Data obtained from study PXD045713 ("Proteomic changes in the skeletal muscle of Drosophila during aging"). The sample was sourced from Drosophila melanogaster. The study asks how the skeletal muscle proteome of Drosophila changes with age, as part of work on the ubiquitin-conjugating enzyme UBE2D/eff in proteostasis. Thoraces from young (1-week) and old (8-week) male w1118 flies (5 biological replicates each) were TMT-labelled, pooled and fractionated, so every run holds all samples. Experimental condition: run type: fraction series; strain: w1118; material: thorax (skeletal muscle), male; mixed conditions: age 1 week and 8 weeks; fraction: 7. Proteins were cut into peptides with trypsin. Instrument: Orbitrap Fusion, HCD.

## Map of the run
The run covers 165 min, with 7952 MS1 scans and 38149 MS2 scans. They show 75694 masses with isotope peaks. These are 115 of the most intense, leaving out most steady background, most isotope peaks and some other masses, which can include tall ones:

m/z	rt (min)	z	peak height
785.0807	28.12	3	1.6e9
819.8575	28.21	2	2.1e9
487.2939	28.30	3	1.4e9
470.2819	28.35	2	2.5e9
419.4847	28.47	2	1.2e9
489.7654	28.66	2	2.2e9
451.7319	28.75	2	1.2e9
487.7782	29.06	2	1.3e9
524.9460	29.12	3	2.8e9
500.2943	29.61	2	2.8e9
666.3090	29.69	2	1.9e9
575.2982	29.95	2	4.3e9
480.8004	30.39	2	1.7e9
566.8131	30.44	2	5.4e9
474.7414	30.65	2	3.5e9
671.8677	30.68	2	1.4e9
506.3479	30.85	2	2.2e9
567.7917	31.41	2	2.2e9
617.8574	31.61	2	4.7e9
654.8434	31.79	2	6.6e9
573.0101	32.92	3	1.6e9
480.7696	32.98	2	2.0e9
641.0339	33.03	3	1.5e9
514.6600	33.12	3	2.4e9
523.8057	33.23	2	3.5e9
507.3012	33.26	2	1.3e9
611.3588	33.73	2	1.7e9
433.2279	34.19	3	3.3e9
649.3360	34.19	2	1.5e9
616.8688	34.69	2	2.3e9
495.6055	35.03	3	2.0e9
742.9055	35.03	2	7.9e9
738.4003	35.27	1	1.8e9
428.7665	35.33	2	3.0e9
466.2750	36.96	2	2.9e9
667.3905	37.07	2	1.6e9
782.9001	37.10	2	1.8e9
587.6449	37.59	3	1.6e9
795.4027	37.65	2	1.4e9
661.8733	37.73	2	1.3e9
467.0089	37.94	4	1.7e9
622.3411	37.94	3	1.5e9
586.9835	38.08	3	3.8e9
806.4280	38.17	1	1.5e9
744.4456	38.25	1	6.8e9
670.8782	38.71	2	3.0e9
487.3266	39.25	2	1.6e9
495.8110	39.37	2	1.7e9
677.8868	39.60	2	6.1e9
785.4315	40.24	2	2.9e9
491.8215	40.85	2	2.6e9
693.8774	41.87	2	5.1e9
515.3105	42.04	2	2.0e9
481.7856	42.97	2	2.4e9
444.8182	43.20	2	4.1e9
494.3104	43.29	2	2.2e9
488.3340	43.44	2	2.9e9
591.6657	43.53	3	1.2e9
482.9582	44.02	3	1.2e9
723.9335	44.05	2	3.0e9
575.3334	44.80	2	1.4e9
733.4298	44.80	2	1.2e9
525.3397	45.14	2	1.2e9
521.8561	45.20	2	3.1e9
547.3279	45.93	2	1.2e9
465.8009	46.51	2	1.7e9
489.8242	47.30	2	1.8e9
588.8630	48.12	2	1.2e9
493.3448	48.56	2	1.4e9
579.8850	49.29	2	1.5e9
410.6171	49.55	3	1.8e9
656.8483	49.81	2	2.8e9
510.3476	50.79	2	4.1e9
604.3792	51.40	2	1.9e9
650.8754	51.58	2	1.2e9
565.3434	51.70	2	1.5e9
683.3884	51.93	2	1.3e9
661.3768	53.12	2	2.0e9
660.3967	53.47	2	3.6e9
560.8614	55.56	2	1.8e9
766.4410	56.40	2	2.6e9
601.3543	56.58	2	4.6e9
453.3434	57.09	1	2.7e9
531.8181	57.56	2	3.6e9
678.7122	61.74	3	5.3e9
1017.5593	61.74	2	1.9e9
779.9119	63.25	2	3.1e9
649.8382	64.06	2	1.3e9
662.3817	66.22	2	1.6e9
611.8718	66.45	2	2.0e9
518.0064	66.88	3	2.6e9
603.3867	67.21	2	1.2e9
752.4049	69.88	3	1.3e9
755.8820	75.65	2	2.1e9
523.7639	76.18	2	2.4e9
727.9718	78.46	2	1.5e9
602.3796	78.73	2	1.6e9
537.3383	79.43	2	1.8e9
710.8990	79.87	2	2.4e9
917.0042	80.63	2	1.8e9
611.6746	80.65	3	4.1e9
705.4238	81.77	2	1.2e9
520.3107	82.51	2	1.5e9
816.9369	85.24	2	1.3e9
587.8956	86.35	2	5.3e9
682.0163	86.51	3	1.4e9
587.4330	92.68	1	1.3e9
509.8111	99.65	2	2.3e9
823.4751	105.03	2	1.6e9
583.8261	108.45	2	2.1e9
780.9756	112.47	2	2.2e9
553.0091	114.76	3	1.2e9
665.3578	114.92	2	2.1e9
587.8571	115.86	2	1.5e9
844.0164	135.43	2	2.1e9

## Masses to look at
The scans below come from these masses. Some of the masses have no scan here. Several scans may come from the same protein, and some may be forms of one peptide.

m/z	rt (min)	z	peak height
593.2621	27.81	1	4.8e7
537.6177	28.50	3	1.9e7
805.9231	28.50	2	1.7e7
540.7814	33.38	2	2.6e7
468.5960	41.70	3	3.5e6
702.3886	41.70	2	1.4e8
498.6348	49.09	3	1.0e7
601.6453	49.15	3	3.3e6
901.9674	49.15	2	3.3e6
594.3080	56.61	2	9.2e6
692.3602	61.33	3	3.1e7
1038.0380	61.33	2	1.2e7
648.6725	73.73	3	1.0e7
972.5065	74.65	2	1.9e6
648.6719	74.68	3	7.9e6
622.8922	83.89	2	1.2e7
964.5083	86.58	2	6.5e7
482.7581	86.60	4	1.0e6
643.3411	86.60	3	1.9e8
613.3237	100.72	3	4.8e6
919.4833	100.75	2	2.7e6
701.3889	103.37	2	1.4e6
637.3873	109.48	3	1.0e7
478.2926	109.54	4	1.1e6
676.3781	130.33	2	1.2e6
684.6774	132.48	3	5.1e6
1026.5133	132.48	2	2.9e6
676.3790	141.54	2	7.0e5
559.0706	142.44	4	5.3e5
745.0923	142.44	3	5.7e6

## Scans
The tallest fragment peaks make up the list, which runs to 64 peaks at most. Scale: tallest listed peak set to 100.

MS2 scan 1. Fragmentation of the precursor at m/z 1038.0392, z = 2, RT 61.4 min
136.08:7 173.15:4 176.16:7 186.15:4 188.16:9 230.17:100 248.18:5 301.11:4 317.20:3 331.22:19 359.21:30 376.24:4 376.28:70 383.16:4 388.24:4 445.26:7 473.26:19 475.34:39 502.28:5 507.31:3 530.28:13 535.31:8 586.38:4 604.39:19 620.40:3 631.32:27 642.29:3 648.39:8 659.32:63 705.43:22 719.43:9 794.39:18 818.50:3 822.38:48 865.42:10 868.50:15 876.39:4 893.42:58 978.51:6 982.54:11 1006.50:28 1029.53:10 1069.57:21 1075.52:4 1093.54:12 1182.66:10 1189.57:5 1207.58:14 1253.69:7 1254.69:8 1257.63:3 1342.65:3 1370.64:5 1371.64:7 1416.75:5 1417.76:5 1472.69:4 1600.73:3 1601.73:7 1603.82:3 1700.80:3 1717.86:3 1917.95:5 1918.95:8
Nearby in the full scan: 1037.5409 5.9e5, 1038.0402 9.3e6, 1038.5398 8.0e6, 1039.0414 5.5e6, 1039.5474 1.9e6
Putative peptide: [+229.1629]-ENGEYALSNYTEVK[+229.1629]
Confidence in the match: 99%
Assigned peaks: Imm-Y (136.08), cleaved tag (230.17), NGE internal (301.11), a1 (331.22), b1 (359.21), y1 (376.28), a2 (445.26), b2 (473.26), y2 (475.34), a3 (502.28), b3 (530.28), y3-H2O (586.38), y3 (604.39), a4 (631.32), b4-NH3 (642.29), b4 (659.32), y4 (705.43), a5 (794.39), b5 (822.38), a6 (865.42), y5 (868.50), b6-NH3 (876.39), b6 (893.42), a7 (978.51), y6 (982.54), b7 (1006.50), prec-NH3²⁺ (1029.53), y7 (1069.57), b8-H2O (1075.52), b8 (1093.54), y8 (1182.66), b9-H2O (1189.57), b9 (1207.58), y9 (1253.69), y9+i (1254.69), a10 (1342.65), b10 (1370.64), b10+i (1371.64), y10 (1416.75), y10+i (1417.76), b12 (1600.73)

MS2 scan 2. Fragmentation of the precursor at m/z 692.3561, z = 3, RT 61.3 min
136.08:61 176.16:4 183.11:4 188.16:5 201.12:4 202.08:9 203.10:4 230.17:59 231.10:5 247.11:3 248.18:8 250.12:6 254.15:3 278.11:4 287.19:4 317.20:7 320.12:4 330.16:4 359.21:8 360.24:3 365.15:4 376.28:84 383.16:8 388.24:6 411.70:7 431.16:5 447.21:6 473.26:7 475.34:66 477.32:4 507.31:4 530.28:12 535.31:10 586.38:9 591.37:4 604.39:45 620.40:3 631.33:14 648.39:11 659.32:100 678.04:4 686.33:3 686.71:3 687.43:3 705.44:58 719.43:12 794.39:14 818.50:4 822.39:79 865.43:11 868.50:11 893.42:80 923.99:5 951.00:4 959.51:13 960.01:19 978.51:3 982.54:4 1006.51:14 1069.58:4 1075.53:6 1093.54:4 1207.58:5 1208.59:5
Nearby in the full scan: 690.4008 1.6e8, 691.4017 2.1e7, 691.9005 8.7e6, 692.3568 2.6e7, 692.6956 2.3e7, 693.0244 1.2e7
The same neutral mass as scan 1, in a different charge state and at about the same time. The peaks in common include that scan's b9, y1, y2, y3, y4, y5, y6 and y7.
Putative peptide: [+229.1629]-ENGEYALSNYTEVK[+229.1629]
Confidence in the match: 90%
Assigned peaks: Imm-Y (136.08), LS-H2O internal (183.11), LS internal (201.12), SN internal (202.08), TE-CO internal (203.10), cleaved tag (230.17), TE internal (231.10), NY-CO internal (250.12), NY internal (278.11), TEV internal (330.16), b1 (359.21), SNY internal (365.15), y1 (376.28), b2 (473.26), y2 (475.34), b3 (530.28), y3-H2O (586.38), y3 (604.39), a4 (631.33), b4 (659.32), y4-H2O (687.43), y4 (705.44), a5 (794.39), b5 (822.39), a6 (865.43), y5 (868.50), b6 (893.42), a7 (978.51), y6 (982.54), b7 (1006.51), y7 (1069.58), b8-H2O (1075.53), b8 (1093.54), b9 (1207.58), b9+i (1208.59)

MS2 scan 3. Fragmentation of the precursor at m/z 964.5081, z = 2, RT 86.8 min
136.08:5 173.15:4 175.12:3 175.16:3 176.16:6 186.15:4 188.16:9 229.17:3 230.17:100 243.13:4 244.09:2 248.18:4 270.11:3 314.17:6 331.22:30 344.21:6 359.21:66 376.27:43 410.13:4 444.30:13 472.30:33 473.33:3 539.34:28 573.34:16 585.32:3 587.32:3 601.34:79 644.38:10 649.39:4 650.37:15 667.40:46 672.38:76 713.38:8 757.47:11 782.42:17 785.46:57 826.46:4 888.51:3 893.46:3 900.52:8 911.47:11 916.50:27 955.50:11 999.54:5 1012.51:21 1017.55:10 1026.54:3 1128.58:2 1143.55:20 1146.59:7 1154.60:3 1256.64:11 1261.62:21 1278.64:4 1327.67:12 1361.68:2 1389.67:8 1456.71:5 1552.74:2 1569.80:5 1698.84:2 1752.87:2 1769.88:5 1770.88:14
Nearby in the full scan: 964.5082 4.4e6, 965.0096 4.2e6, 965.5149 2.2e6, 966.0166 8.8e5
Putative peptide: [+229.1629]-ELEALMTEDQYK[+229.1629]
Confidence in the match: 99%
Assigned peaks: Imm-Y (136.08), cleaved tag (230.17), LE internal (243.13), DQ internal (244.09), LEA internal (314.17), a1 (331.22), b1 (359.21), y1 (376.27), a2 (444.30), b2 (472.30), y2 (539.34), a3 (573.34), b3 (601.34), a4 (644.38), y3-H2O (649.39), y3-NH3 (650.37), y3 (667.40), b4 (672.38), a5 (757.47), y4 (782.42), b5 (785.46), a6 (888.51), y5-H2O (893.46), y5 (911.47), b6 (916.50), prec-H2O²⁺ (955.50), b7-H2O (999.54), y6 (1012.51), b7 (1017.55), b8-H2O (1128.58), y7 (1143.55), b8 (1146.59), y8 (1256.64), b9 (1261.62), y9 (1327.67), a10 (1361.68), b10 (1389.67), y10 (1456.71), b11 (1552.74), y11 (1569.80)

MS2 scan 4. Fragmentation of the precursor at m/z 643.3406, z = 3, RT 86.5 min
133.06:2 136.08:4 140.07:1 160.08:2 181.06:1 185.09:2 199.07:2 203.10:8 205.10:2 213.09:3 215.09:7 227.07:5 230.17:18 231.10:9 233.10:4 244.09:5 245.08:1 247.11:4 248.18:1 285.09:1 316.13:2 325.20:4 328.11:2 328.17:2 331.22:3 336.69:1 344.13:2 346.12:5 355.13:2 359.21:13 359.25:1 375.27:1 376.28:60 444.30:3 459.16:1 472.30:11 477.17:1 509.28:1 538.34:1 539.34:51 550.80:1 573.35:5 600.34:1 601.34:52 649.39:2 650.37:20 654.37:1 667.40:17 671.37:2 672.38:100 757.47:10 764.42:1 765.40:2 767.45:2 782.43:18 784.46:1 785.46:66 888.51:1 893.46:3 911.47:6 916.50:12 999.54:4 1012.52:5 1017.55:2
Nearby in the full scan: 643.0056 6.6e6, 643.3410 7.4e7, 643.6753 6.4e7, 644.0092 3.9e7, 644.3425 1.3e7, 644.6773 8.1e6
Same neutral mass as scan 3, in a different charge state and at about the same time. Recurring here: scan 3's b6, b7, y1, y2, y3, y4, y5 and y6.
Putative peptide: [+229.1629]-ELEALMTEDQYK[+229.1629]
Confidence in the match: 99%
Assigned peaks: Imm-Y (136.08), TE-CO internal (203.10), MT-CO internal (205.10), TE-H2O internal (213.09), MT-H2O internal (215.09), ED-H2O internal (227.07), cleaved tag (230.17), TE internal (231.10), MT internal (233.10), DQ internal (244.09), ED internal (245.08), TED-H2O internal (328.11), a1 (331.22), TED internal (346.12), b1 (359.21), y1-NH3 (359.25), y1 (376.28), a2 (444.30), b2 (472.30), MTED internal (477.17), y2 (539.34), a3 (573.35), b3 (601.34), y3-H2O (649.39), y3-NH3 (650.37), b4-H2O (654.37), y3 (667.40), b4 (672.38), a5 (757.47), y4-H2O (764.42), y4-NH3 (765.40), b5-H2O (767.45), y4 (782.43), b5 (785.46), a6 (888.51), y5-H2O (893.46), y5 (911.47), b6 (916.50), b7-H2O (999.54), y6 (1012.52), b7 (1017.55)

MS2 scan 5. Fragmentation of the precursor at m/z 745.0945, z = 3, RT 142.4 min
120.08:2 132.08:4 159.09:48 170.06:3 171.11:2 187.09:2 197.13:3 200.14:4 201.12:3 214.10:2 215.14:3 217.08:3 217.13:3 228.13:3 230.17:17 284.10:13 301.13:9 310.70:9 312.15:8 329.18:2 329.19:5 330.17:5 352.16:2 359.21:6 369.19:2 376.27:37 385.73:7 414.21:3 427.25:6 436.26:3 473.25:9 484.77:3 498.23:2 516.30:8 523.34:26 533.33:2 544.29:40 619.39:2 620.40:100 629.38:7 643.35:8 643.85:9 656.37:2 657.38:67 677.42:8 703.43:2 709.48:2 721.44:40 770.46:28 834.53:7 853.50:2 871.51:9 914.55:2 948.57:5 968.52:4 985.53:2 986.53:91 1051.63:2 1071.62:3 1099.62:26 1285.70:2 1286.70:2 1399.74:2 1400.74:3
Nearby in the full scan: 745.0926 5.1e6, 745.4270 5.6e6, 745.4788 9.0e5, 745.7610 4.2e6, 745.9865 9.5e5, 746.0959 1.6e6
Putative peptide: [+229.1629]-ENAILTDIWNITPFK[+229.1629]
Confidence in the match: 99%
Assigned peaks: Imm-F (120.08), Imm-W (159.09), LT-H2O internal (197.13), NI-CO internal (200.14), LT internal (215.14), TD internal (217.08), NI internal (228.13), cleaved tag (230.17), WN internal (301.13), y3²⁺ (310.70), LTD-H2O internal (312.15), NIT internal (329.18), LTD internal (330.17), b1 (359.21), y1 (376.27), IWN internal (414.21), b2 (473.25), a3 (516.30), y2 (523.34), b3 (544.29), y3 (620.40), a4 (629.38), b4 (657.38), y4-H2O (703.43), y4 (721.44), b5 (770.46), y5 (834.53), b6-H2O (853.50), b6 (871.51), y6 (948.57), b7-H2O (968.52), b7 (986.53), a8 (1071.62), b8 (1099.62), b9 (1285.70), b9+i (1286.70), b10 (1399.74), b10+i (1400.74)

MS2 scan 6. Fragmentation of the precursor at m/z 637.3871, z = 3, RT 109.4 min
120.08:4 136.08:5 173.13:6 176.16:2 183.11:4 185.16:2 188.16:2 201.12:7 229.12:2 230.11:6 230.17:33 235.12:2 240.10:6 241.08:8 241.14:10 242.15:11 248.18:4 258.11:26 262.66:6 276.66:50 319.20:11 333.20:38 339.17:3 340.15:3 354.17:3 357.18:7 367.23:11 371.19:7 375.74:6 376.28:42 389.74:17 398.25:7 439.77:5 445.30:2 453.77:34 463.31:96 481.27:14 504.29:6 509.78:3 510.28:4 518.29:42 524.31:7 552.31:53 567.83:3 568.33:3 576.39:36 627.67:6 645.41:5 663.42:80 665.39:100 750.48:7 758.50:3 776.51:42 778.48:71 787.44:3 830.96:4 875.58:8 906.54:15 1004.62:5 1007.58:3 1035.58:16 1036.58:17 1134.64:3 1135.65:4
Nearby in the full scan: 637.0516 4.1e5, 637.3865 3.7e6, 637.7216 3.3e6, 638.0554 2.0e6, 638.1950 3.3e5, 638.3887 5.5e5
Putative peptide: [+229.1629]-HNALIQEVLSLSK[+229.1629]
Confidence in the match: 99%
Assigned peaks: LS-CO internal (173.13), LS-H2O internal (183.11), LS internal (201.12), EV internal (229.12), QE-CO internal (230.11), cleaved tag (230.17), QE-H2O internal (240.10), b2²⁺ (241.14), IQ internal (242.15), QE internal (258.11), b3²⁺ (276.66), b4²⁺ (333.20), QEV-H2O internal (339.17), QEV internal (357.18), b1 (367.23), IQE internal (371.19), y1 (376.28), b5²⁺ (389.74), y2-H2O (445.30), b6²⁺ (453.77), y2 (463.31), b2 (481.27), b7-NH3²⁺ (509.78), b7-NH3²⁺+i (510.28), b7²⁺ (518.29), a3 (524.31), b3 (552.31), b8²⁺ (567.83), b8²⁺+i (568.33), y3 (576.39), y4-H2O (645.41), y4 (663.42), b4 (665.39), a5 (750.48), y5-H2O (758.50), y5 (776.51), b5 (778.48), y6 (875.58), b6 (906.54), y7 (1004.62), a7 (1007.58), b7 (1035.58), b7+i (1036.58), b8 (1134.64)

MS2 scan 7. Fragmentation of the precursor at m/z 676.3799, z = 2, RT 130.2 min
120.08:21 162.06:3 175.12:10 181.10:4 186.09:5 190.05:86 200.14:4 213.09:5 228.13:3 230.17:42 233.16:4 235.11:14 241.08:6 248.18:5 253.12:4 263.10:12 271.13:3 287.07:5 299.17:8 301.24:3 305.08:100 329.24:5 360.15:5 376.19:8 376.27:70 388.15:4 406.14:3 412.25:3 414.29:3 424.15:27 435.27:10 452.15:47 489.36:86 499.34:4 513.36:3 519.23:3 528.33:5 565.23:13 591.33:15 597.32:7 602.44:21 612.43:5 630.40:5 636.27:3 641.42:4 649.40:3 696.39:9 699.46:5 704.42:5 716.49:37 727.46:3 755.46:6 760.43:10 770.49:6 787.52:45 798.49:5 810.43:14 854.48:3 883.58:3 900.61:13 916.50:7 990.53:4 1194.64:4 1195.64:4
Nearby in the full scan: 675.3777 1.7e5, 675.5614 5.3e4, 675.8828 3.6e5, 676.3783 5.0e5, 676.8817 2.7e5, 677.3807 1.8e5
Putative peptide: [+42.0106]-M[+15.9949]DFLANIIK[+229.1629]
Confidence in the match: 99%
Assigned peaks: Imm-F (120.08), a1 (162.06), AN internal (186.09), b1 (190.05), NI-CO internal (200.14), NI internal (228.13), cleaved tag (230.17), DF-CO internal (235.11), b2-CH4SO (241.08), DF internal (263.10), b2-H2O (287.07), LAN internal (299.17), b2 (305.08), DFL internal (376.19), y1 (376.27), b3-CH4SO (388.15), LANI internal (412.25), a3 (424.15), b3 (452.15), y2 (489.36), b4 (565.23), y3 (602.44), b5 (636.27), y4-NH3 (699.46), y4 (716.49), y5-NH3 (770.49), y5 (787.52), y6-NH3 (883.58), y6 (900.61)

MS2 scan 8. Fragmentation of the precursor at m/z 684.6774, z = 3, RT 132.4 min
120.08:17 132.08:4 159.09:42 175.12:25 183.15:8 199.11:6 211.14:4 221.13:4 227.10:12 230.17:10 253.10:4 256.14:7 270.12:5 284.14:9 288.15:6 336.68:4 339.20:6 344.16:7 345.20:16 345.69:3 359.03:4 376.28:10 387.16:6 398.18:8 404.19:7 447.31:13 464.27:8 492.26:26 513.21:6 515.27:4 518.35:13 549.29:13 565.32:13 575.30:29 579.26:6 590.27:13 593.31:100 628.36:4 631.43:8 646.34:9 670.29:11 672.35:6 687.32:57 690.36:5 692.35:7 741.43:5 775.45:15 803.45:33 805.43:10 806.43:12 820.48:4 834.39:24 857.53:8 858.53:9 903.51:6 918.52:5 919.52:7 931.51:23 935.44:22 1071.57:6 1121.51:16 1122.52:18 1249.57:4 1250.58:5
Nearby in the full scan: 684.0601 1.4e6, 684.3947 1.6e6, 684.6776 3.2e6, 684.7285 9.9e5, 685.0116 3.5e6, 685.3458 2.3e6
Putative peptide: [+229.1629]-DFTPIQWTFPWNDR
Confidence in the match: 99%
Assigned peaks: Imm-F (120.08), Imm-W (159.09), y1 (175.12), PI-CO internal (183.15), TP internal (199.11), PI internal (211.14), cleaved tag (230.17), PW-CO internal (256.14), PW internal (284.14), PIQ internal (339.20), y5²⁺ (344.16), b1 (345.20), y3-NH3 (387.16), PWN internal (398.18), y3 (404.19), a2 (464.27), b2 (492.26), PWND internal (513.21), a3 (565.32), b3-H2O (575.30), y4 (590.27), b3 (593.31), y5-NH3 (670.29), b4-H2O (672.35), y5 (687.32), b4 (690.36), a5 (775.45), b5 (803.45), y6 (834.39), a6 (903.51), b6 (931.51), y7 (935.44), y8 (1121.51), y8+i (1122.52), y9 (1249.57), y9+i (1250.58)
Likely co-fragmented peptide: [+229.1629]-SM[+15.9949]DLLLFGAPELAAK[+229.1629], 3+, precursor 684.06. Ions: y1 (376.28), y2 (447.31), y3 (518.35), b3 (579.26), y4 (631.43), b4 (692.35), b5 (805.43), y6 (857.53), b6 (918.52)

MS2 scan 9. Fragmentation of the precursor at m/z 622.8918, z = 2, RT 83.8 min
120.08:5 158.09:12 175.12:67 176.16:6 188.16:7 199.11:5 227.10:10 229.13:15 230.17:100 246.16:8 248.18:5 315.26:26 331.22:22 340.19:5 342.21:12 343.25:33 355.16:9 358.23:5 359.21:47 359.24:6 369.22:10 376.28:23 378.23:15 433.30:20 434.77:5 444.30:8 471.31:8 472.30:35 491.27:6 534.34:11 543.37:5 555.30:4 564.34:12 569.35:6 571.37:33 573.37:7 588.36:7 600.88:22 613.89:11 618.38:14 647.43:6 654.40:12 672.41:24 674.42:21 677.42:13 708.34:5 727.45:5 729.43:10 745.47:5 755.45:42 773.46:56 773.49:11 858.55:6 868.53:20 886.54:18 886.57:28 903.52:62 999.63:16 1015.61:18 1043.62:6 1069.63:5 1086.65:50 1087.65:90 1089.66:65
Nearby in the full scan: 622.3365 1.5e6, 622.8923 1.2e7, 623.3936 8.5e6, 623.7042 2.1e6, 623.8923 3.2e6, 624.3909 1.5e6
Putative peptide: [+229.1629]-ELVTTILAR
Confidence in the match: 99%
Assigned peaks: y1-NH3 (158.09), y1 (175.12), y2-NH3 (229.13), cleaved tag (230.17), y2 (246.16), a1 (331.22), y3-NH3 (342.21), b1 (359.21), y3 (359.24), a2 (444.30), b2 (472.30), a3 (543.37), b3 (571.37), y5 (573.37), prec-H2O²⁺ (613.89), b4-H2O (654.40), b4 (672.41), y6 (674.42), a5 (745.47), b5-H2O (755.45), b5 (773.46), y7 (773.49), a6 (858.55), b6-H2O (868.53), b6 (886.54), y8 (886.57), b7 (999.63)

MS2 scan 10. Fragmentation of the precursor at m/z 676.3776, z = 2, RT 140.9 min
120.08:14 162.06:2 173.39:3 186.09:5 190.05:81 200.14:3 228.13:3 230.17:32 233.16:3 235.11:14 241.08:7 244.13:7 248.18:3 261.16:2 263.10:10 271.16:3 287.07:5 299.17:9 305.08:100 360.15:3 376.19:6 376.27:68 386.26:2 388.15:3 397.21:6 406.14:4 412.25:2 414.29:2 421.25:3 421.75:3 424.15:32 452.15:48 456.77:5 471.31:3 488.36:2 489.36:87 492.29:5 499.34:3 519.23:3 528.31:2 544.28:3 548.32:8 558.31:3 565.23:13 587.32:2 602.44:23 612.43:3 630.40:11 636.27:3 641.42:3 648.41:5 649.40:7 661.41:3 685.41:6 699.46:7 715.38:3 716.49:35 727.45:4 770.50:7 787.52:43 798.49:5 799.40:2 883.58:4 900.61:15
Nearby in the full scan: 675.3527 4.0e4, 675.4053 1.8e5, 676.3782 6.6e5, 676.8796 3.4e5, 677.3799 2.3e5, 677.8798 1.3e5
Same precursor as scan 7, but 11 min later. Recurring here: scan 7's b4, b5, y1, y2, y3, y4, y5 and y6.
Putative peptide: [+42.0106]-M[+15.9949]DFLANIIK[+229.1629]
Confidence in the match: 99%
Assigned peaks: Imm-F (120.08), a1 (162.06), AN internal (186.09), b1 (190.05), NI-CO internal (200.14), NI internal (228.13), cleaved tag (230.17), FL-CO internal (233.16), DF-CO internal (235.11), b2-CH4SO (241.08), FL internal (261.16), DF internal (263.10), b2-H2O (287.07), LAN internal (299.17), b2 (305.08), DFL internal (376.19), y1 (376.27), b3-CH4SO (388.15), LANI internal (412.25), a3 (424.15), b3 (452.15), y2 (489.36), b4 (565.23), y3 (602.44), b5 (636.27), y4-NH3 (699.46), y4 (716.49), y5-NH3 (770.50), y5 (787.52), b7-CH4SO (799.40), y6-NH3 (883.58), y6 (900.61)

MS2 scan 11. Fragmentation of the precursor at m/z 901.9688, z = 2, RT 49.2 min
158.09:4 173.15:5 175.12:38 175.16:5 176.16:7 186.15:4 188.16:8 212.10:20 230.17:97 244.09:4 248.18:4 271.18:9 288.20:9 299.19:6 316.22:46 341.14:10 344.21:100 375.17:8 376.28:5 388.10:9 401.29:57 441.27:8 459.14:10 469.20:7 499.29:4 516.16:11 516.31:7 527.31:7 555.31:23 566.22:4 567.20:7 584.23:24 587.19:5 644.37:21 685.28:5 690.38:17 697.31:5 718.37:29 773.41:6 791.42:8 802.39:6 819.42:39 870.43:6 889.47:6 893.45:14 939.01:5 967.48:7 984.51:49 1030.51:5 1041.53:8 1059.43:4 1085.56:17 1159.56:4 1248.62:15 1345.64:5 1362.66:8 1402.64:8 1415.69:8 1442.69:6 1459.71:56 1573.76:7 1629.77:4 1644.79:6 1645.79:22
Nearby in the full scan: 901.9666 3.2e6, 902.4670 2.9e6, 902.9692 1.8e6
Putative peptide: [+229.1629]-NPNYTPNEQDILR
Confidence in the match: 99%
Assigned peaks: y1-NH3 (158.09), y1 (175.12), PN internal (212.10), cleaved tag (230.17), NE internal (244.09), y2-NH3 (271.18), y2 (288.20), a1 (316.22), PNE internal (341.14), b1 (344.21), PNY internal (375.17), y3 (401.29), b2 (441.27), PNEQ internal (469.20), y4-NH3 (499.29), y4 (516.31), a3 (527.31), b3 (555.31), PNEQD internal (584.23), y5 (644.37), a4 (690.38), PNEQDI internal (697.31), b4 (718.37), y6 (773.41), a5 (791.42), b5-NH3 (802.39), b5 (819.42), y7-NH3 (870.43), prec-NH3²⁺ (893.45), y8-NH3 (967.48), y8 (984.51), b7 (1030.51), y9 (1085.56), b8 (1159.56), y10 (1248.62), y11-NH3 (1345.64), y11 (1362.66), b10 (1402.64), y12-NH3 (1442.69), y12 (1459.71)

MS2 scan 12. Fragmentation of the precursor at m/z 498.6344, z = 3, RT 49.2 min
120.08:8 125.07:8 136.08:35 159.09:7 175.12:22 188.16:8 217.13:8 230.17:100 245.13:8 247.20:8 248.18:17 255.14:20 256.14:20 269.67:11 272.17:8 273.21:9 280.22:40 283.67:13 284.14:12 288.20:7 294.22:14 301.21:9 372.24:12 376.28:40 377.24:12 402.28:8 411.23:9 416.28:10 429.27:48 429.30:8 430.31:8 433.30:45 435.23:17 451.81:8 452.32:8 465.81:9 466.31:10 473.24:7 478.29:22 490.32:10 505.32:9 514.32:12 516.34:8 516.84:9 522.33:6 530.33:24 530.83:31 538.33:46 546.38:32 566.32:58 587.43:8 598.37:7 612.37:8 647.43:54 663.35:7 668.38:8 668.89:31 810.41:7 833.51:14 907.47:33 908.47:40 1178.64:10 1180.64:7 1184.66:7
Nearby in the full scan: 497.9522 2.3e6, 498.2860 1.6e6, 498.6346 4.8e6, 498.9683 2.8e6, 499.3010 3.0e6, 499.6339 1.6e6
Putative peptide: [+229.1629]-K[+229.1629]PFVEYPR
Confidence in the match: 99%
Assigned peaks: Imm-F (120.08), Imm-Y (136.08), y1 (175.12), cleaved tag (230.17), y2-NH3 (255.14), y2 (272.17), b1²⁺ (294.22), b3²⁺ (416.28), y3 (435.23), b4²⁺ (465.81), b4²⁺+i (466.31), b5²⁺ (530.33), b5²⁺+i (530.83), b1 (587.43), y5 (663.35), y6 (810.41), y7 (907.47)
Likely co-fragmented peptide: [+229.1629]-AAGHPWTLGK[+229.1629], 3+, precursor 499.30. Ions: b2 (372.24), y1 (376.28), b3 (429.27), y2 (433.30), y3 (546.38), b4 (566.32), y4 (647.43), y5 (833.51)

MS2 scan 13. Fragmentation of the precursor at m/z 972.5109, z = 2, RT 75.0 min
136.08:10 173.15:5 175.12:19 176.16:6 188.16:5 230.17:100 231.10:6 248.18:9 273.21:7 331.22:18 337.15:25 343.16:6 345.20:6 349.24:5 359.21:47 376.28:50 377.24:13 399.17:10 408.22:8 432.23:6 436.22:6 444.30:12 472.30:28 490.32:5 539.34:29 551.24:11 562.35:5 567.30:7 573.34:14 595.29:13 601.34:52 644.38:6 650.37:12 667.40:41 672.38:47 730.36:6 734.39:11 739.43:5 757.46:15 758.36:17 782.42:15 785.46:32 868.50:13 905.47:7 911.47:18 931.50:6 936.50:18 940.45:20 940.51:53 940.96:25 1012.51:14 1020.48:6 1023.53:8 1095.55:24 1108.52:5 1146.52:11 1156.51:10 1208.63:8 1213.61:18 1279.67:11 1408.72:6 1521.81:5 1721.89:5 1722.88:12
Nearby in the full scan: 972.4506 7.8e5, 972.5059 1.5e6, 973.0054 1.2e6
Against scan 3, this peptide measures about 16.01 Da heavier. The peaks in common include that scan's b4, b5, y1, y2, y3, y4, y5 and y6.
Putative peptide: [+229.1629]-ELEALM[+15.9949]TEDQYK[+229.1629]
Confidence in the match: 90%
Assigned peaks: Imm-Y (136.08), cleaved tag (230.17), TE internal (231.10), a1 (331.22), b1 (359.21), y1 (376.28), a2 (444.30), b2 (472.30), y2 (539.34), a3 (573.34), b3 (601.34), a4 (644.38), y3-NH3 (650.37), y3 (667.40), b4 (672.38), a5 (757.46), y4 (782.42), b5 (785.46), b6-CH4SO (868.50), y5 (911.47), prec-CH4SO²⁺ (940.51), y6 (1012.51), y7-CH4SO (1095.55), y8-CH4SO (1208.63), b9-CH4SO (1213.61), y9-CH4SO (1279.67), y10-CH4SO (1408.72), y11-CH4SO (1521.81)

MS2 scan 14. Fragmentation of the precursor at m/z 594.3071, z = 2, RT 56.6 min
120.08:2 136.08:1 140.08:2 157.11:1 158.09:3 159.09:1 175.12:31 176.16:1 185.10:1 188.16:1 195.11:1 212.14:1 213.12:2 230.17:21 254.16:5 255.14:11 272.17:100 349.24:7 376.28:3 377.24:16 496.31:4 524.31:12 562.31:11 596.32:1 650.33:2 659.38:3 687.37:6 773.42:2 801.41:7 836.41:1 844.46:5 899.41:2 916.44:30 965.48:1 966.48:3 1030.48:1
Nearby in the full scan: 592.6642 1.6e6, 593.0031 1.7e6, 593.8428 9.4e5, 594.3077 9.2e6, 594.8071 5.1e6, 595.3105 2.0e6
Putative peptide: [+229.1629]-FFYNDPR
Confidence in the match: 99%
Assigned peaks: Imm-F (120.08), Imm-Y (136.08), y1-H2O (157.11), y1-NH3 (158.09), y1 (175.12), cleaved tag (230.17), y2-H2O (254.16), y2-NH3 (255.14), y2 (272.17), a1 (349.24), b1 (377.24), a2 (496.31), b2 (524.31), a3 (659.38), b3 (687.37), a4 (773.42), b4 (801.41), b5-NH3 (899.41), b5 (916.44)

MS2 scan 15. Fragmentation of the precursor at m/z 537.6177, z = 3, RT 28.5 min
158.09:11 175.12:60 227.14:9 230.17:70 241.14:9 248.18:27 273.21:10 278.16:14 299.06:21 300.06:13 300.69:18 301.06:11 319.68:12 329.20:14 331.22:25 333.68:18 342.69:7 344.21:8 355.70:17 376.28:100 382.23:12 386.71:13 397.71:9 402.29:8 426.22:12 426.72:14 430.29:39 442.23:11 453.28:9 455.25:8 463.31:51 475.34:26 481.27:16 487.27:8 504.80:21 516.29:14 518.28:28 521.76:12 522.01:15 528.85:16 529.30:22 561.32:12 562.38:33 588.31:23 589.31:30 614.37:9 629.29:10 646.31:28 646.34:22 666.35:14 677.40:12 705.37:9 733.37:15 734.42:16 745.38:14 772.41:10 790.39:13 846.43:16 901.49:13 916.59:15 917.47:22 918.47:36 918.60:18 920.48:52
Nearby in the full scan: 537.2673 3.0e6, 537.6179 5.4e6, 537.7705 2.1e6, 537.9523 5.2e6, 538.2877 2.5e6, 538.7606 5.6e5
Putative peptide: [+229.1629]-SSGGAGSGSGDSVK[+229.1629]
Confidence in the match: 99%
Assigned peaks: cleaved tag (230.17), y1 (376.28), y2 (475.34), b4 (518.28), a5 (561.32), y3 (562.38), b5 (589.31), b6 (646.34), y4 (677.40), a7 (705.37), b7 (733.37), y5 (734.42), b8 (790.39)

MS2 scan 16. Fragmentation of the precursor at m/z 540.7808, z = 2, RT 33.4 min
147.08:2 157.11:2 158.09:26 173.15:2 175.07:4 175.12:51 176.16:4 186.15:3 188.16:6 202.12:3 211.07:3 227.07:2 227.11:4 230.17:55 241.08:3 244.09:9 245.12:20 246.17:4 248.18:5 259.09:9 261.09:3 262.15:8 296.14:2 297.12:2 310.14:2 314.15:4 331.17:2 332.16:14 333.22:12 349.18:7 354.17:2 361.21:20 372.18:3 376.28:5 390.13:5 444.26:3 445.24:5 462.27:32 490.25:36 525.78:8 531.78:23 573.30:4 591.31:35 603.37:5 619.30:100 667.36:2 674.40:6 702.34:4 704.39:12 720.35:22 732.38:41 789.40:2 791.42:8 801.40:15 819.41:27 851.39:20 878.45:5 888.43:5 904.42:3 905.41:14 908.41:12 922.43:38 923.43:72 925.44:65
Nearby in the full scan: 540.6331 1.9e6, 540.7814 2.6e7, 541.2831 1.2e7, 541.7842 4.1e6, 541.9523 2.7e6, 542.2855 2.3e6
Putative peptide: [+229.1629]-MEELSSR
Confidence in the match: 99%
Assigned peaks: SS-CO internal (147.08), y1-H2O (157.11), y1-NH3 (158.09), SS internal (175.07), y1 (175.12), cleaved tag (230.17), EE-H2O internal (241.08), y2-NH3 (245.12), EE internal (259.09), y2 (262.15), y3-H2O (331.17), y3-NH3 (332.16), a1 (333.22), y3 (349.18), EEL-H2O internal (354.17), b1 (361.21), EEL internal (372.18), y4-H2O (444.26), y4-NH3 (445.24), y4 (462.27), b2 (490.25), prec-H2O²⁺ (531.78), y5-H2O (573.30), y5 (591.31), b3 (619.30), y6-H2O (702.34), a4 (704.39), y6 (720.35), b4 (732.38), a5 (791.42), b5-H2O (801.40), b5 (819.41), b6-H2O (888.43)

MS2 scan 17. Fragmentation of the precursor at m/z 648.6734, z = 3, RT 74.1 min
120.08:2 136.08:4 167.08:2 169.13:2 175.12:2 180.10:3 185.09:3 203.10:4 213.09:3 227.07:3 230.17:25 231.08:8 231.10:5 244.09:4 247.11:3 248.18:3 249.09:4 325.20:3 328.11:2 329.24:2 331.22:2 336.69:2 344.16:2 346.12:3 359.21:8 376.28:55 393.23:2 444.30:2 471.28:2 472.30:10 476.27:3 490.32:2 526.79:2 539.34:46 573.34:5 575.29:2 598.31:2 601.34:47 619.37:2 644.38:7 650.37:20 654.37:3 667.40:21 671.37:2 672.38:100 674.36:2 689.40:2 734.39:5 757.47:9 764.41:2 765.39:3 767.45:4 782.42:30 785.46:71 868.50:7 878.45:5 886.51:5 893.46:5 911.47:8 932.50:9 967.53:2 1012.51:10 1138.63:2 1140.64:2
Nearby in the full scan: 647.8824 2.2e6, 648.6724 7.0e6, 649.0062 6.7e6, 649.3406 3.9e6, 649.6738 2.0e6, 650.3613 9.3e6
Same neutral mass as scan 13, in a different charge state. The peaks in common include that scan's b4, b5, y1, y2, y3, y4, y5 and y6.
Putative peptide: [+229.1629]-ELEALM[+15.9949]TEDQYK[+229.1629]
Confidence in the match: 99%
Assigned peaks: Imm-Y (136.08), TE-CO internal (203.10), TE-H2O internal (213.09), cleaved tag (230.17), M[+15.9949]T-H2O internal (231.08), TE internal (231.10), DQ internal (244.09), M[+15.9949]T internal (249.09), TED-H2O internal (328.11), a1 (331.22), TED internal (346.12), b1 (359.21), y1 (376.28), a2 (444.30), b2 (472.30), y2 (539.34), a3 (573.34), b3 (601.34), a4 (644.38), y3-NH3 (650.37), b4-H2O (654.37), y3 (667.40), b4 (672.38), a5 (757.47), y4-H2O (764.41), y4-NH3 (765.39), b5-H2O (767.45), y4 (782.42), b5 (785.46), b6-CH4SO (868.50), y5-H2O (893.46), y5 (911.47), b6 (932.50), y6 (1012.51)

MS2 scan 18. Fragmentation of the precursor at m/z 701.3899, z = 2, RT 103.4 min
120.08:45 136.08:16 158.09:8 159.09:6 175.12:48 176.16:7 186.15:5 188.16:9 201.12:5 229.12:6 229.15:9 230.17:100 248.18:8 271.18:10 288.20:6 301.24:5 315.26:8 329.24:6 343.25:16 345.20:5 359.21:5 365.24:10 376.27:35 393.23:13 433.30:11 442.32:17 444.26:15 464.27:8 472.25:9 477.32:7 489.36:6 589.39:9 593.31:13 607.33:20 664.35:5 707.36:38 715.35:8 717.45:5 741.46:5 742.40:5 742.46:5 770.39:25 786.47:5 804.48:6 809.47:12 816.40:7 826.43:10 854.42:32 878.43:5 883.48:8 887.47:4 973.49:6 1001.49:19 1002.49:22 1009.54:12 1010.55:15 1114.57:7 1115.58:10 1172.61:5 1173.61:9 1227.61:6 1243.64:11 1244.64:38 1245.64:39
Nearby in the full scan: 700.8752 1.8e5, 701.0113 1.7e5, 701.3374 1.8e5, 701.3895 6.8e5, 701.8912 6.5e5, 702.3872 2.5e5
Putative peptide: [+229.1629]-YAENFFLLR
Confidence in the match: 99%
Assigned peaks: Imm-F (120.08), Imm-Y (136.08), y1-NH3 (158.09), y1 (175.12), cleaved tag (230.17), y2-NH3 (271.18), y2 (288.20), a1 (365.24), b1 (393.23), b2 (464.27), b3 (593.31), b4 (707.36), y6 (809.47), a5 (826.43), b5 (854.42), a6 (973.49), b6 (1001.49), b6+i (1002.49), y8 (1009.54), y8+i (1010.55), b7 (1114.57)

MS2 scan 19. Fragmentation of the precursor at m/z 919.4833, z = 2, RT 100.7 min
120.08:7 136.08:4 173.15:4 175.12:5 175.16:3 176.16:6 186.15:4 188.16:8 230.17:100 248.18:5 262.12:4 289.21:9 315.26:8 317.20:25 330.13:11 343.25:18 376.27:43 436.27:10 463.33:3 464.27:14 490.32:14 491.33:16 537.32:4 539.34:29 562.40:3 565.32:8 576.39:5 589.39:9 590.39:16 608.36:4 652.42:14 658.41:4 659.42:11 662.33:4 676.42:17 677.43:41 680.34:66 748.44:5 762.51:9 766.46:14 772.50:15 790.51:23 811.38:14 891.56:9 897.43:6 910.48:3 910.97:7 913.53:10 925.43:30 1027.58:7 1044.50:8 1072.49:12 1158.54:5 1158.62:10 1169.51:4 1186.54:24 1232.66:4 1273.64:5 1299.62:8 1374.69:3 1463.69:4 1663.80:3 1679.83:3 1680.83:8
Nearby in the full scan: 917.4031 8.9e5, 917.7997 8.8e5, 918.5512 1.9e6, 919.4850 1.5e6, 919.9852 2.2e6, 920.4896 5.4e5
Putative peptide: [+229.1629]-SFTDMNFNLYK[+229.1629]
Confidence in the match: 99%
Assigned peaks: Imm-F (120.08), Imm-Y (136.08), cleaved tag (230.17), NF internal (262.12), a1 (289.21), b1 (317.20), y1 (376.27), a2 (436.27), b2 (464.27), a3 (537.32), y2 (539.34), b3 (565.32), y3 (652.42), b4-H2O (662.33), b4 (680.34), y4 (766.46), b5 (811.38), a6 (897.43), prec-H2O²⁺ (910.48), prec-NH3²⁺ (910.97), y5 (913.53), b6 (925.43), y6 (1027.58), a7 (1044.50), b7 (1072.49), a8 (1158.54), y7 (1158.62), b8-NH3 (1169.51), b8 (1186.54), y8 (1273.64), b9 (1299.62), y9 (1374.69)

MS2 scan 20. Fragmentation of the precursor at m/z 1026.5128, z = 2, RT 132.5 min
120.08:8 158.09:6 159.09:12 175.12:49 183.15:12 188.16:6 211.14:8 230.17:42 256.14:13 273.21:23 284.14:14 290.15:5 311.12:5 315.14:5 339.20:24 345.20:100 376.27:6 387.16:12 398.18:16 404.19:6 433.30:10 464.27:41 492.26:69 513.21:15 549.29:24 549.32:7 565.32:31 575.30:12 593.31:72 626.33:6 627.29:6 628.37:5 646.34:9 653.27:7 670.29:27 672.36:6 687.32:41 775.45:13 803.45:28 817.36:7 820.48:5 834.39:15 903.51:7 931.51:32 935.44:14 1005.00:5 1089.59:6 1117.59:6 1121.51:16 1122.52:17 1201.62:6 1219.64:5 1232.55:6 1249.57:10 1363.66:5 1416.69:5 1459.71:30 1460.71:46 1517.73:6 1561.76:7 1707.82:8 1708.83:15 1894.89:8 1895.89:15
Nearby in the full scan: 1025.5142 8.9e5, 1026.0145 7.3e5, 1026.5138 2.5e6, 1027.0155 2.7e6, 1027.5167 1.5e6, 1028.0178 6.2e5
Same neutral mass as scan 8, in a different charge state and at about the same time. Recurring here: scan 8's b6, y1, y3, y5, y6, y7, y8 and y9.
Putative peptide: [+229.1629]-DFTPIQWTFPWNDR
Confidence in the match: 99%
Assigned peaks: Imm-F (120.08), y1-NH3 (158.09), Imm-W (159.09), y1 (175.12), PI-CO internal (183.15), PI internal (211.14), cleaved tag (230.17), PW-CO internal (256.14), PW internal (284.14), y2 (290.15), QW internal (315.14), PIQ internal (339.20), b1 (345.20), y3-NH3 (387.16), PWN internal (398.18), y3 (404.19), a2 (464.27), b2 (492.26), PWND internal (513.21), a3 (565.32), b3-H2O (575.30), b3 (593.31), PIQWT internal (626.33), y5-NH3 (670.29), b4-H2O (672.36), y5 (687.32), a5 (775.45), b5 (803.45), y6-NH3 (817.36), y6 (834.39), a6 (903.51), b6 (931.51), y7 (935.44), a7 (1089.59), b7 (1117.59), y8 (1121.51), y8+i (1122.52), y9-NH3 (1232.55), y9 (1249.57), y11 (1459.71), y11+i (1460.71), y13 (1707.82), y13+i (1708.83)

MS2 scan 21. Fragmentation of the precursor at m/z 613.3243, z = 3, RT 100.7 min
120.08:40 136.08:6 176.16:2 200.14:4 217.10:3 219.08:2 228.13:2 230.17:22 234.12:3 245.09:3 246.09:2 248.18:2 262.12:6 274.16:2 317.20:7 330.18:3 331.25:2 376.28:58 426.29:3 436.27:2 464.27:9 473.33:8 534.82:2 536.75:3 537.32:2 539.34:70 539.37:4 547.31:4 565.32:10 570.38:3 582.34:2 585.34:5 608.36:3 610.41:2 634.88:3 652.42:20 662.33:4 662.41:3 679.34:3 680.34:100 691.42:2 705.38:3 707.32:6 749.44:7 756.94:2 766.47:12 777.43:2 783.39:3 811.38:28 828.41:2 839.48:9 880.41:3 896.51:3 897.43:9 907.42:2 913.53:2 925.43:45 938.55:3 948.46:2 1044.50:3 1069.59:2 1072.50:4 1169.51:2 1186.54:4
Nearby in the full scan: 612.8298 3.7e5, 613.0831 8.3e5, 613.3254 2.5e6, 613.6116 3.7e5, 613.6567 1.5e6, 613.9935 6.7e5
The same neutral mass as scan 19, in a different charge state and at about the same time. The peaks in common include that scan's b6, b7, b8, y1, y2, y3, y4 and y5.
Putative peptide: [+229.1629]-SFTDMNFNLYK[+229.1629]
Confidence in the match: 99%
Assigned peaks: Imm-F (120.08), Imm-Y (136.08), NL-CO internal (200.14), NL internal (228.13), cleaved tag (230.17), NF-CO internal (234.12), MN internal (246.09), NF internal (262.12), b1 (317.20), y1 (376.28), a2 (436.27), b2 (464.27), a3 (537.32), y2 (539.34), b3-H2O (547.31), b3 (565.32), y3 (652.42), b4-H2O (662.33), y9-NH3²⁺ (679.34), b4 (680.34), y4-NH3 (749.44), y4 (766.47), a5 (783.39), b5 (811.38), y5-NH3 (896.51), a6 (897.43), b6-H2O (907.42), y5 (913.53), b6 (925.43), a7 (1044.50), b7 (1072.50), b8-NH3 (1169.51), b8 (1186.54)

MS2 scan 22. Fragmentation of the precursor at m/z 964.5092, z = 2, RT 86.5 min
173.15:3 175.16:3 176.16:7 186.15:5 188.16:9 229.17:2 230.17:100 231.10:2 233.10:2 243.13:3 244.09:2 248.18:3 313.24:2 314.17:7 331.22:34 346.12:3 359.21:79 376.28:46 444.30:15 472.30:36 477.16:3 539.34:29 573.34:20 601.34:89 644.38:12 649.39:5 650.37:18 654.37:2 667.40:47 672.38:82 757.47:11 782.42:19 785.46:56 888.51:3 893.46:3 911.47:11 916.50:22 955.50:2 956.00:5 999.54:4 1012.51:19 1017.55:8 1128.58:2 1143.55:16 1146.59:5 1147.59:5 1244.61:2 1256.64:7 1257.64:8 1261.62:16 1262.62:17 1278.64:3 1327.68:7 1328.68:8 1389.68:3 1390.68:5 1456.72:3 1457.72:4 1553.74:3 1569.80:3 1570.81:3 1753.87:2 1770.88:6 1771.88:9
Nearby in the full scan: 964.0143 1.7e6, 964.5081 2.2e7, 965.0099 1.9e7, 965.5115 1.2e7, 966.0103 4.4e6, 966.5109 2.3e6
The same precursor as scan 3 and at about the same time. Recurring here: scan 3's y4, y5, y6, y7, y8, y9, y10 and y11.
Putative peptide: [+229.1629]-ELEALMTEDQYK[+229.1629]
Confidence in the match: 99%
Assigned peaks: cleaved tag (230.17), TE internal (231.10), MT internal (233.10), LE internal (243.13), DQ internal (244.09), LEA internal (314.17), a1 (331.22), TED internal (346.12), b1 (359.21), y1 (376.28), a2 (444.30), b2 (472.30), MTED internal (477.16), y2 (539.34), a3 (573.34), b3 (601.34), a4 (644.38), y3-H2O (649.39), y3-NH3 (650.37), b4-H2O (654.37), y3 (667.40), b4 (672.38), a5 (757.47), y4 (782.42), b5 (785.46), a6 (888.51), y5-H2O (893.46), y5 (911.47), b6 (916.50), prec-H2O²⁺ (955.50), b7-H2O (999.54), y6 (1012.51), b7 (1017.55), b8-H2O (1128.58), y7 (1143.55), b8 (1146.59), b8+i (1147.59), y8 (1256.64), y8+i (1257.64), b9 (1261.62), b9+i (1262.62), y9 (1327.68), y9+i (1328.68), b10 (1389.68), b10+i (1390.68), y10 (1456.72), y10+i (1457.72), y11 (1569.80), y11+i (1570.81)

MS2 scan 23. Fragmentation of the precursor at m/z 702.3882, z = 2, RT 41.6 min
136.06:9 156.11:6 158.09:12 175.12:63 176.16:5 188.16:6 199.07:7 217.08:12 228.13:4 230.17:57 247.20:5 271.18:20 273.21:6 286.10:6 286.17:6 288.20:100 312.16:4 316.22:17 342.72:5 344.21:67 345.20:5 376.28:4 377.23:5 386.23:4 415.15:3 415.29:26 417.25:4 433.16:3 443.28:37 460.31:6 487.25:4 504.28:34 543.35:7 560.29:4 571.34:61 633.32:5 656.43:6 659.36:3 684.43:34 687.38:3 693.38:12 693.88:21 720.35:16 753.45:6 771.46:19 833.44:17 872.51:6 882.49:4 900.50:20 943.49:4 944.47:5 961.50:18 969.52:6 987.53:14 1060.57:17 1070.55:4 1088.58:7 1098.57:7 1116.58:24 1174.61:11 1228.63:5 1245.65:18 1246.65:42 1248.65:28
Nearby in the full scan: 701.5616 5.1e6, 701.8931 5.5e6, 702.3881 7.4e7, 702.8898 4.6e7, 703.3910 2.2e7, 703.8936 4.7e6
Putative peptide: [+229.1629]-NVQLSESEIR
Confidence in the match: 99%
Assigned peaks: y1-NH3 (158.09), y1 (175.12), SE-H2O internal (199.07), SE internal (217.08), VQ internal (228.13), cleaved tag (230.17), y2-NH3 (271.18), y2 (288.20), a1 (316.22), b1 (344.21), a2 (415.29), y3 (417.25), SESE internal (433.16), b2 (443.28), y4-NH3 (487.25), y4 (504.28), a3 (543.35), b3 (571.34), y5 (633.32), a4 (656.43), b4 (684.43), prec-H2O²⁺ (693.38), prec-NH3²⁺ (693.88), y6 (720.35), b5-H2O (753.45), b5 (771.46), y7 (833.44), a6 (872.51), b6-H2O (882.49), b6 (900.50), y8-H2O (943.49), y8-NH3 (944.47), y8 (961.50), b7-H2O (969.52), b7 (987.53), y9 (1060.57), a8 (1088.58), b8-H2O (1098.57), b8 (1116.58)

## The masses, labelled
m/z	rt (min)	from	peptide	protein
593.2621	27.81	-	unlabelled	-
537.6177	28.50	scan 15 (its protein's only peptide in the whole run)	[+229.1629]-SSGGAGSGSGDSVK[+229.1629]	D1 (rests on one peptide)
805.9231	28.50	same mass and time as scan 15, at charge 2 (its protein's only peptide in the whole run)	[+229.1629]-SSGGAGSGSGDSVK[+229.1629]	D1 (rests on one peptide)
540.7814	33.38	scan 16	[+229.1629]-MEELSSR	HDAC6
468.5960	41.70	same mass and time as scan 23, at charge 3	[+229.1629]-NVQLSESEIR	Pp1alpha-96A
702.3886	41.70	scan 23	[+229.1629]-NVQLSESEIR	Pp1alpha-96A
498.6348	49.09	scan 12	[+229.1629]-K[+229.1629]PFVEYPR	LD10016p (Q9W3C3)
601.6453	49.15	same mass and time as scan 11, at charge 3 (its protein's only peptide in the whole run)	[+229.1629]-NPNYTPNEQDILR	Galphas (rests on one peptide)
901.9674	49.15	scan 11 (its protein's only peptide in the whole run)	[+229.1629]-NPNYTPNEQDILR	Galphas (rests on one peptide)
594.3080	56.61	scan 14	[+229.1629]-FFYNDPR	HDAC6
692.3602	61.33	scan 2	[+229.1629]-ENGEYALSNYTEVK[+229.1629]	aldehyde dehydrogenase (NAD(+)) (Q4QPQ0)
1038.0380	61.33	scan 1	[+229.1629]-ENGEYALSNYTEVK[+229.1629]	aldehyde dehydrogenase (NAD(+)) (Q4QPQ0)
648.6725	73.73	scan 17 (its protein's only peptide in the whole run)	[+229.1629]-ELEALM[+15.9949]TEDQYK[+229.1629]	ppl (rests on one peptide)
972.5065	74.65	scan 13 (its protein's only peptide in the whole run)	[+229.1629]-ELEALM[+15.9949]TEDQYK[+229.1629]	ppl (rests on one peptide)
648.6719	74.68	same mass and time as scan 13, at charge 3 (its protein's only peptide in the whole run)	[+229.1629]-ELEALM[+15.9949]TEDQYK[+229.1629]	ppl (rests on one peptide)
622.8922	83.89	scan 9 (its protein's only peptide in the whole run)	[+229.1629]-ELVTTILAR	AP-1sigma (rests on one peptide)
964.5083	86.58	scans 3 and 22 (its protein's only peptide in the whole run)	[+229.1629]-ELEALMTEDQYK[+229.1629]	ppl (rests on one peptide)
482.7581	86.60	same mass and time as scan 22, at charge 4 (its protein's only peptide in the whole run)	[+229.1629]-ELEALMTEDQYK[+229.1629]	ppl (rests on one peptide)
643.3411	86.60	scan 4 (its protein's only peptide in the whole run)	[+229.1629]-ELEALMTEDQYK[+229.1629]	ppl (rests on one peptide)
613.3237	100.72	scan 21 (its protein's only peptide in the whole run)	[+229.1629]-SFTDMNFNLYK[+229.1629]	ltl (rests on one peptide)
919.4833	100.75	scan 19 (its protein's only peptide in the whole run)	[+229.1629]-SFTDMNFNLYK[+229.1629]	ltl (rests on one peptide)
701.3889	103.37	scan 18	[+229.1629]-YAENFFLLR	Pp1alpha-96A
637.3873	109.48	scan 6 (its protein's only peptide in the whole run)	[+229.1629]-HNALIQEVLSLSK[+229.1629]	Cul2 (rests on one peptide)
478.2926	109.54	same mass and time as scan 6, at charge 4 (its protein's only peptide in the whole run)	[+229.1629]-HNALIQEVLSLSK[+229.1629]	Cul2 (rests on one peptide)
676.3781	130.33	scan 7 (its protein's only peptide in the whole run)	[+42.0106]-M[+15.9949]DFLANIIK[+229.1629]	tacc (rests on one peptide)
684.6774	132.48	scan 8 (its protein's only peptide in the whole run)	[+229.1629]-DFTPIQWTFPWNDR	FI06453p (A1ZAI8) (rests on one peptide)
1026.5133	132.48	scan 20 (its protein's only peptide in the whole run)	[+229.1629]-DFTPIQWTFPWNDR	FI06453p (A1ZAI8) (rests on one peptide)
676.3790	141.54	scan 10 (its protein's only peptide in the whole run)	[+42.0106]-M[+15.9949]DFLANIIK[+229.1629]	tacc (rests on one peptide)
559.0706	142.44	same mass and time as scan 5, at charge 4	[+229.1629]-ENAILTDIWNITPFK[+229.1629]	LD10016p (Q9W3C3)
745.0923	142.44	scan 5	[+229.1629]-ENAILTDIWNITPFK[+229.1629]	LD10016p (Q9W3C3)

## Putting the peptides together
- Scans 5 and 12: 2 peptides of LD10016p (Dmel\CG2004, Q9W3C3). These scans cover residues 122-129 and 389-403 of its 425 residues.
- Scans 14 and 16: 2 peptides of Protein deacetylase HDAC6 (HDAC6, M9PJN5). These scans cover residues 185-191 and 284-290 of its 1179 residues.
- Scans 18 and 23: 2 peptides of Serine/threonine-protein phosphatase alpha-1 isoform (Pp1alpha-96A, P48461). These scans cover residues 25-34 and 112-120 of its 327 residues.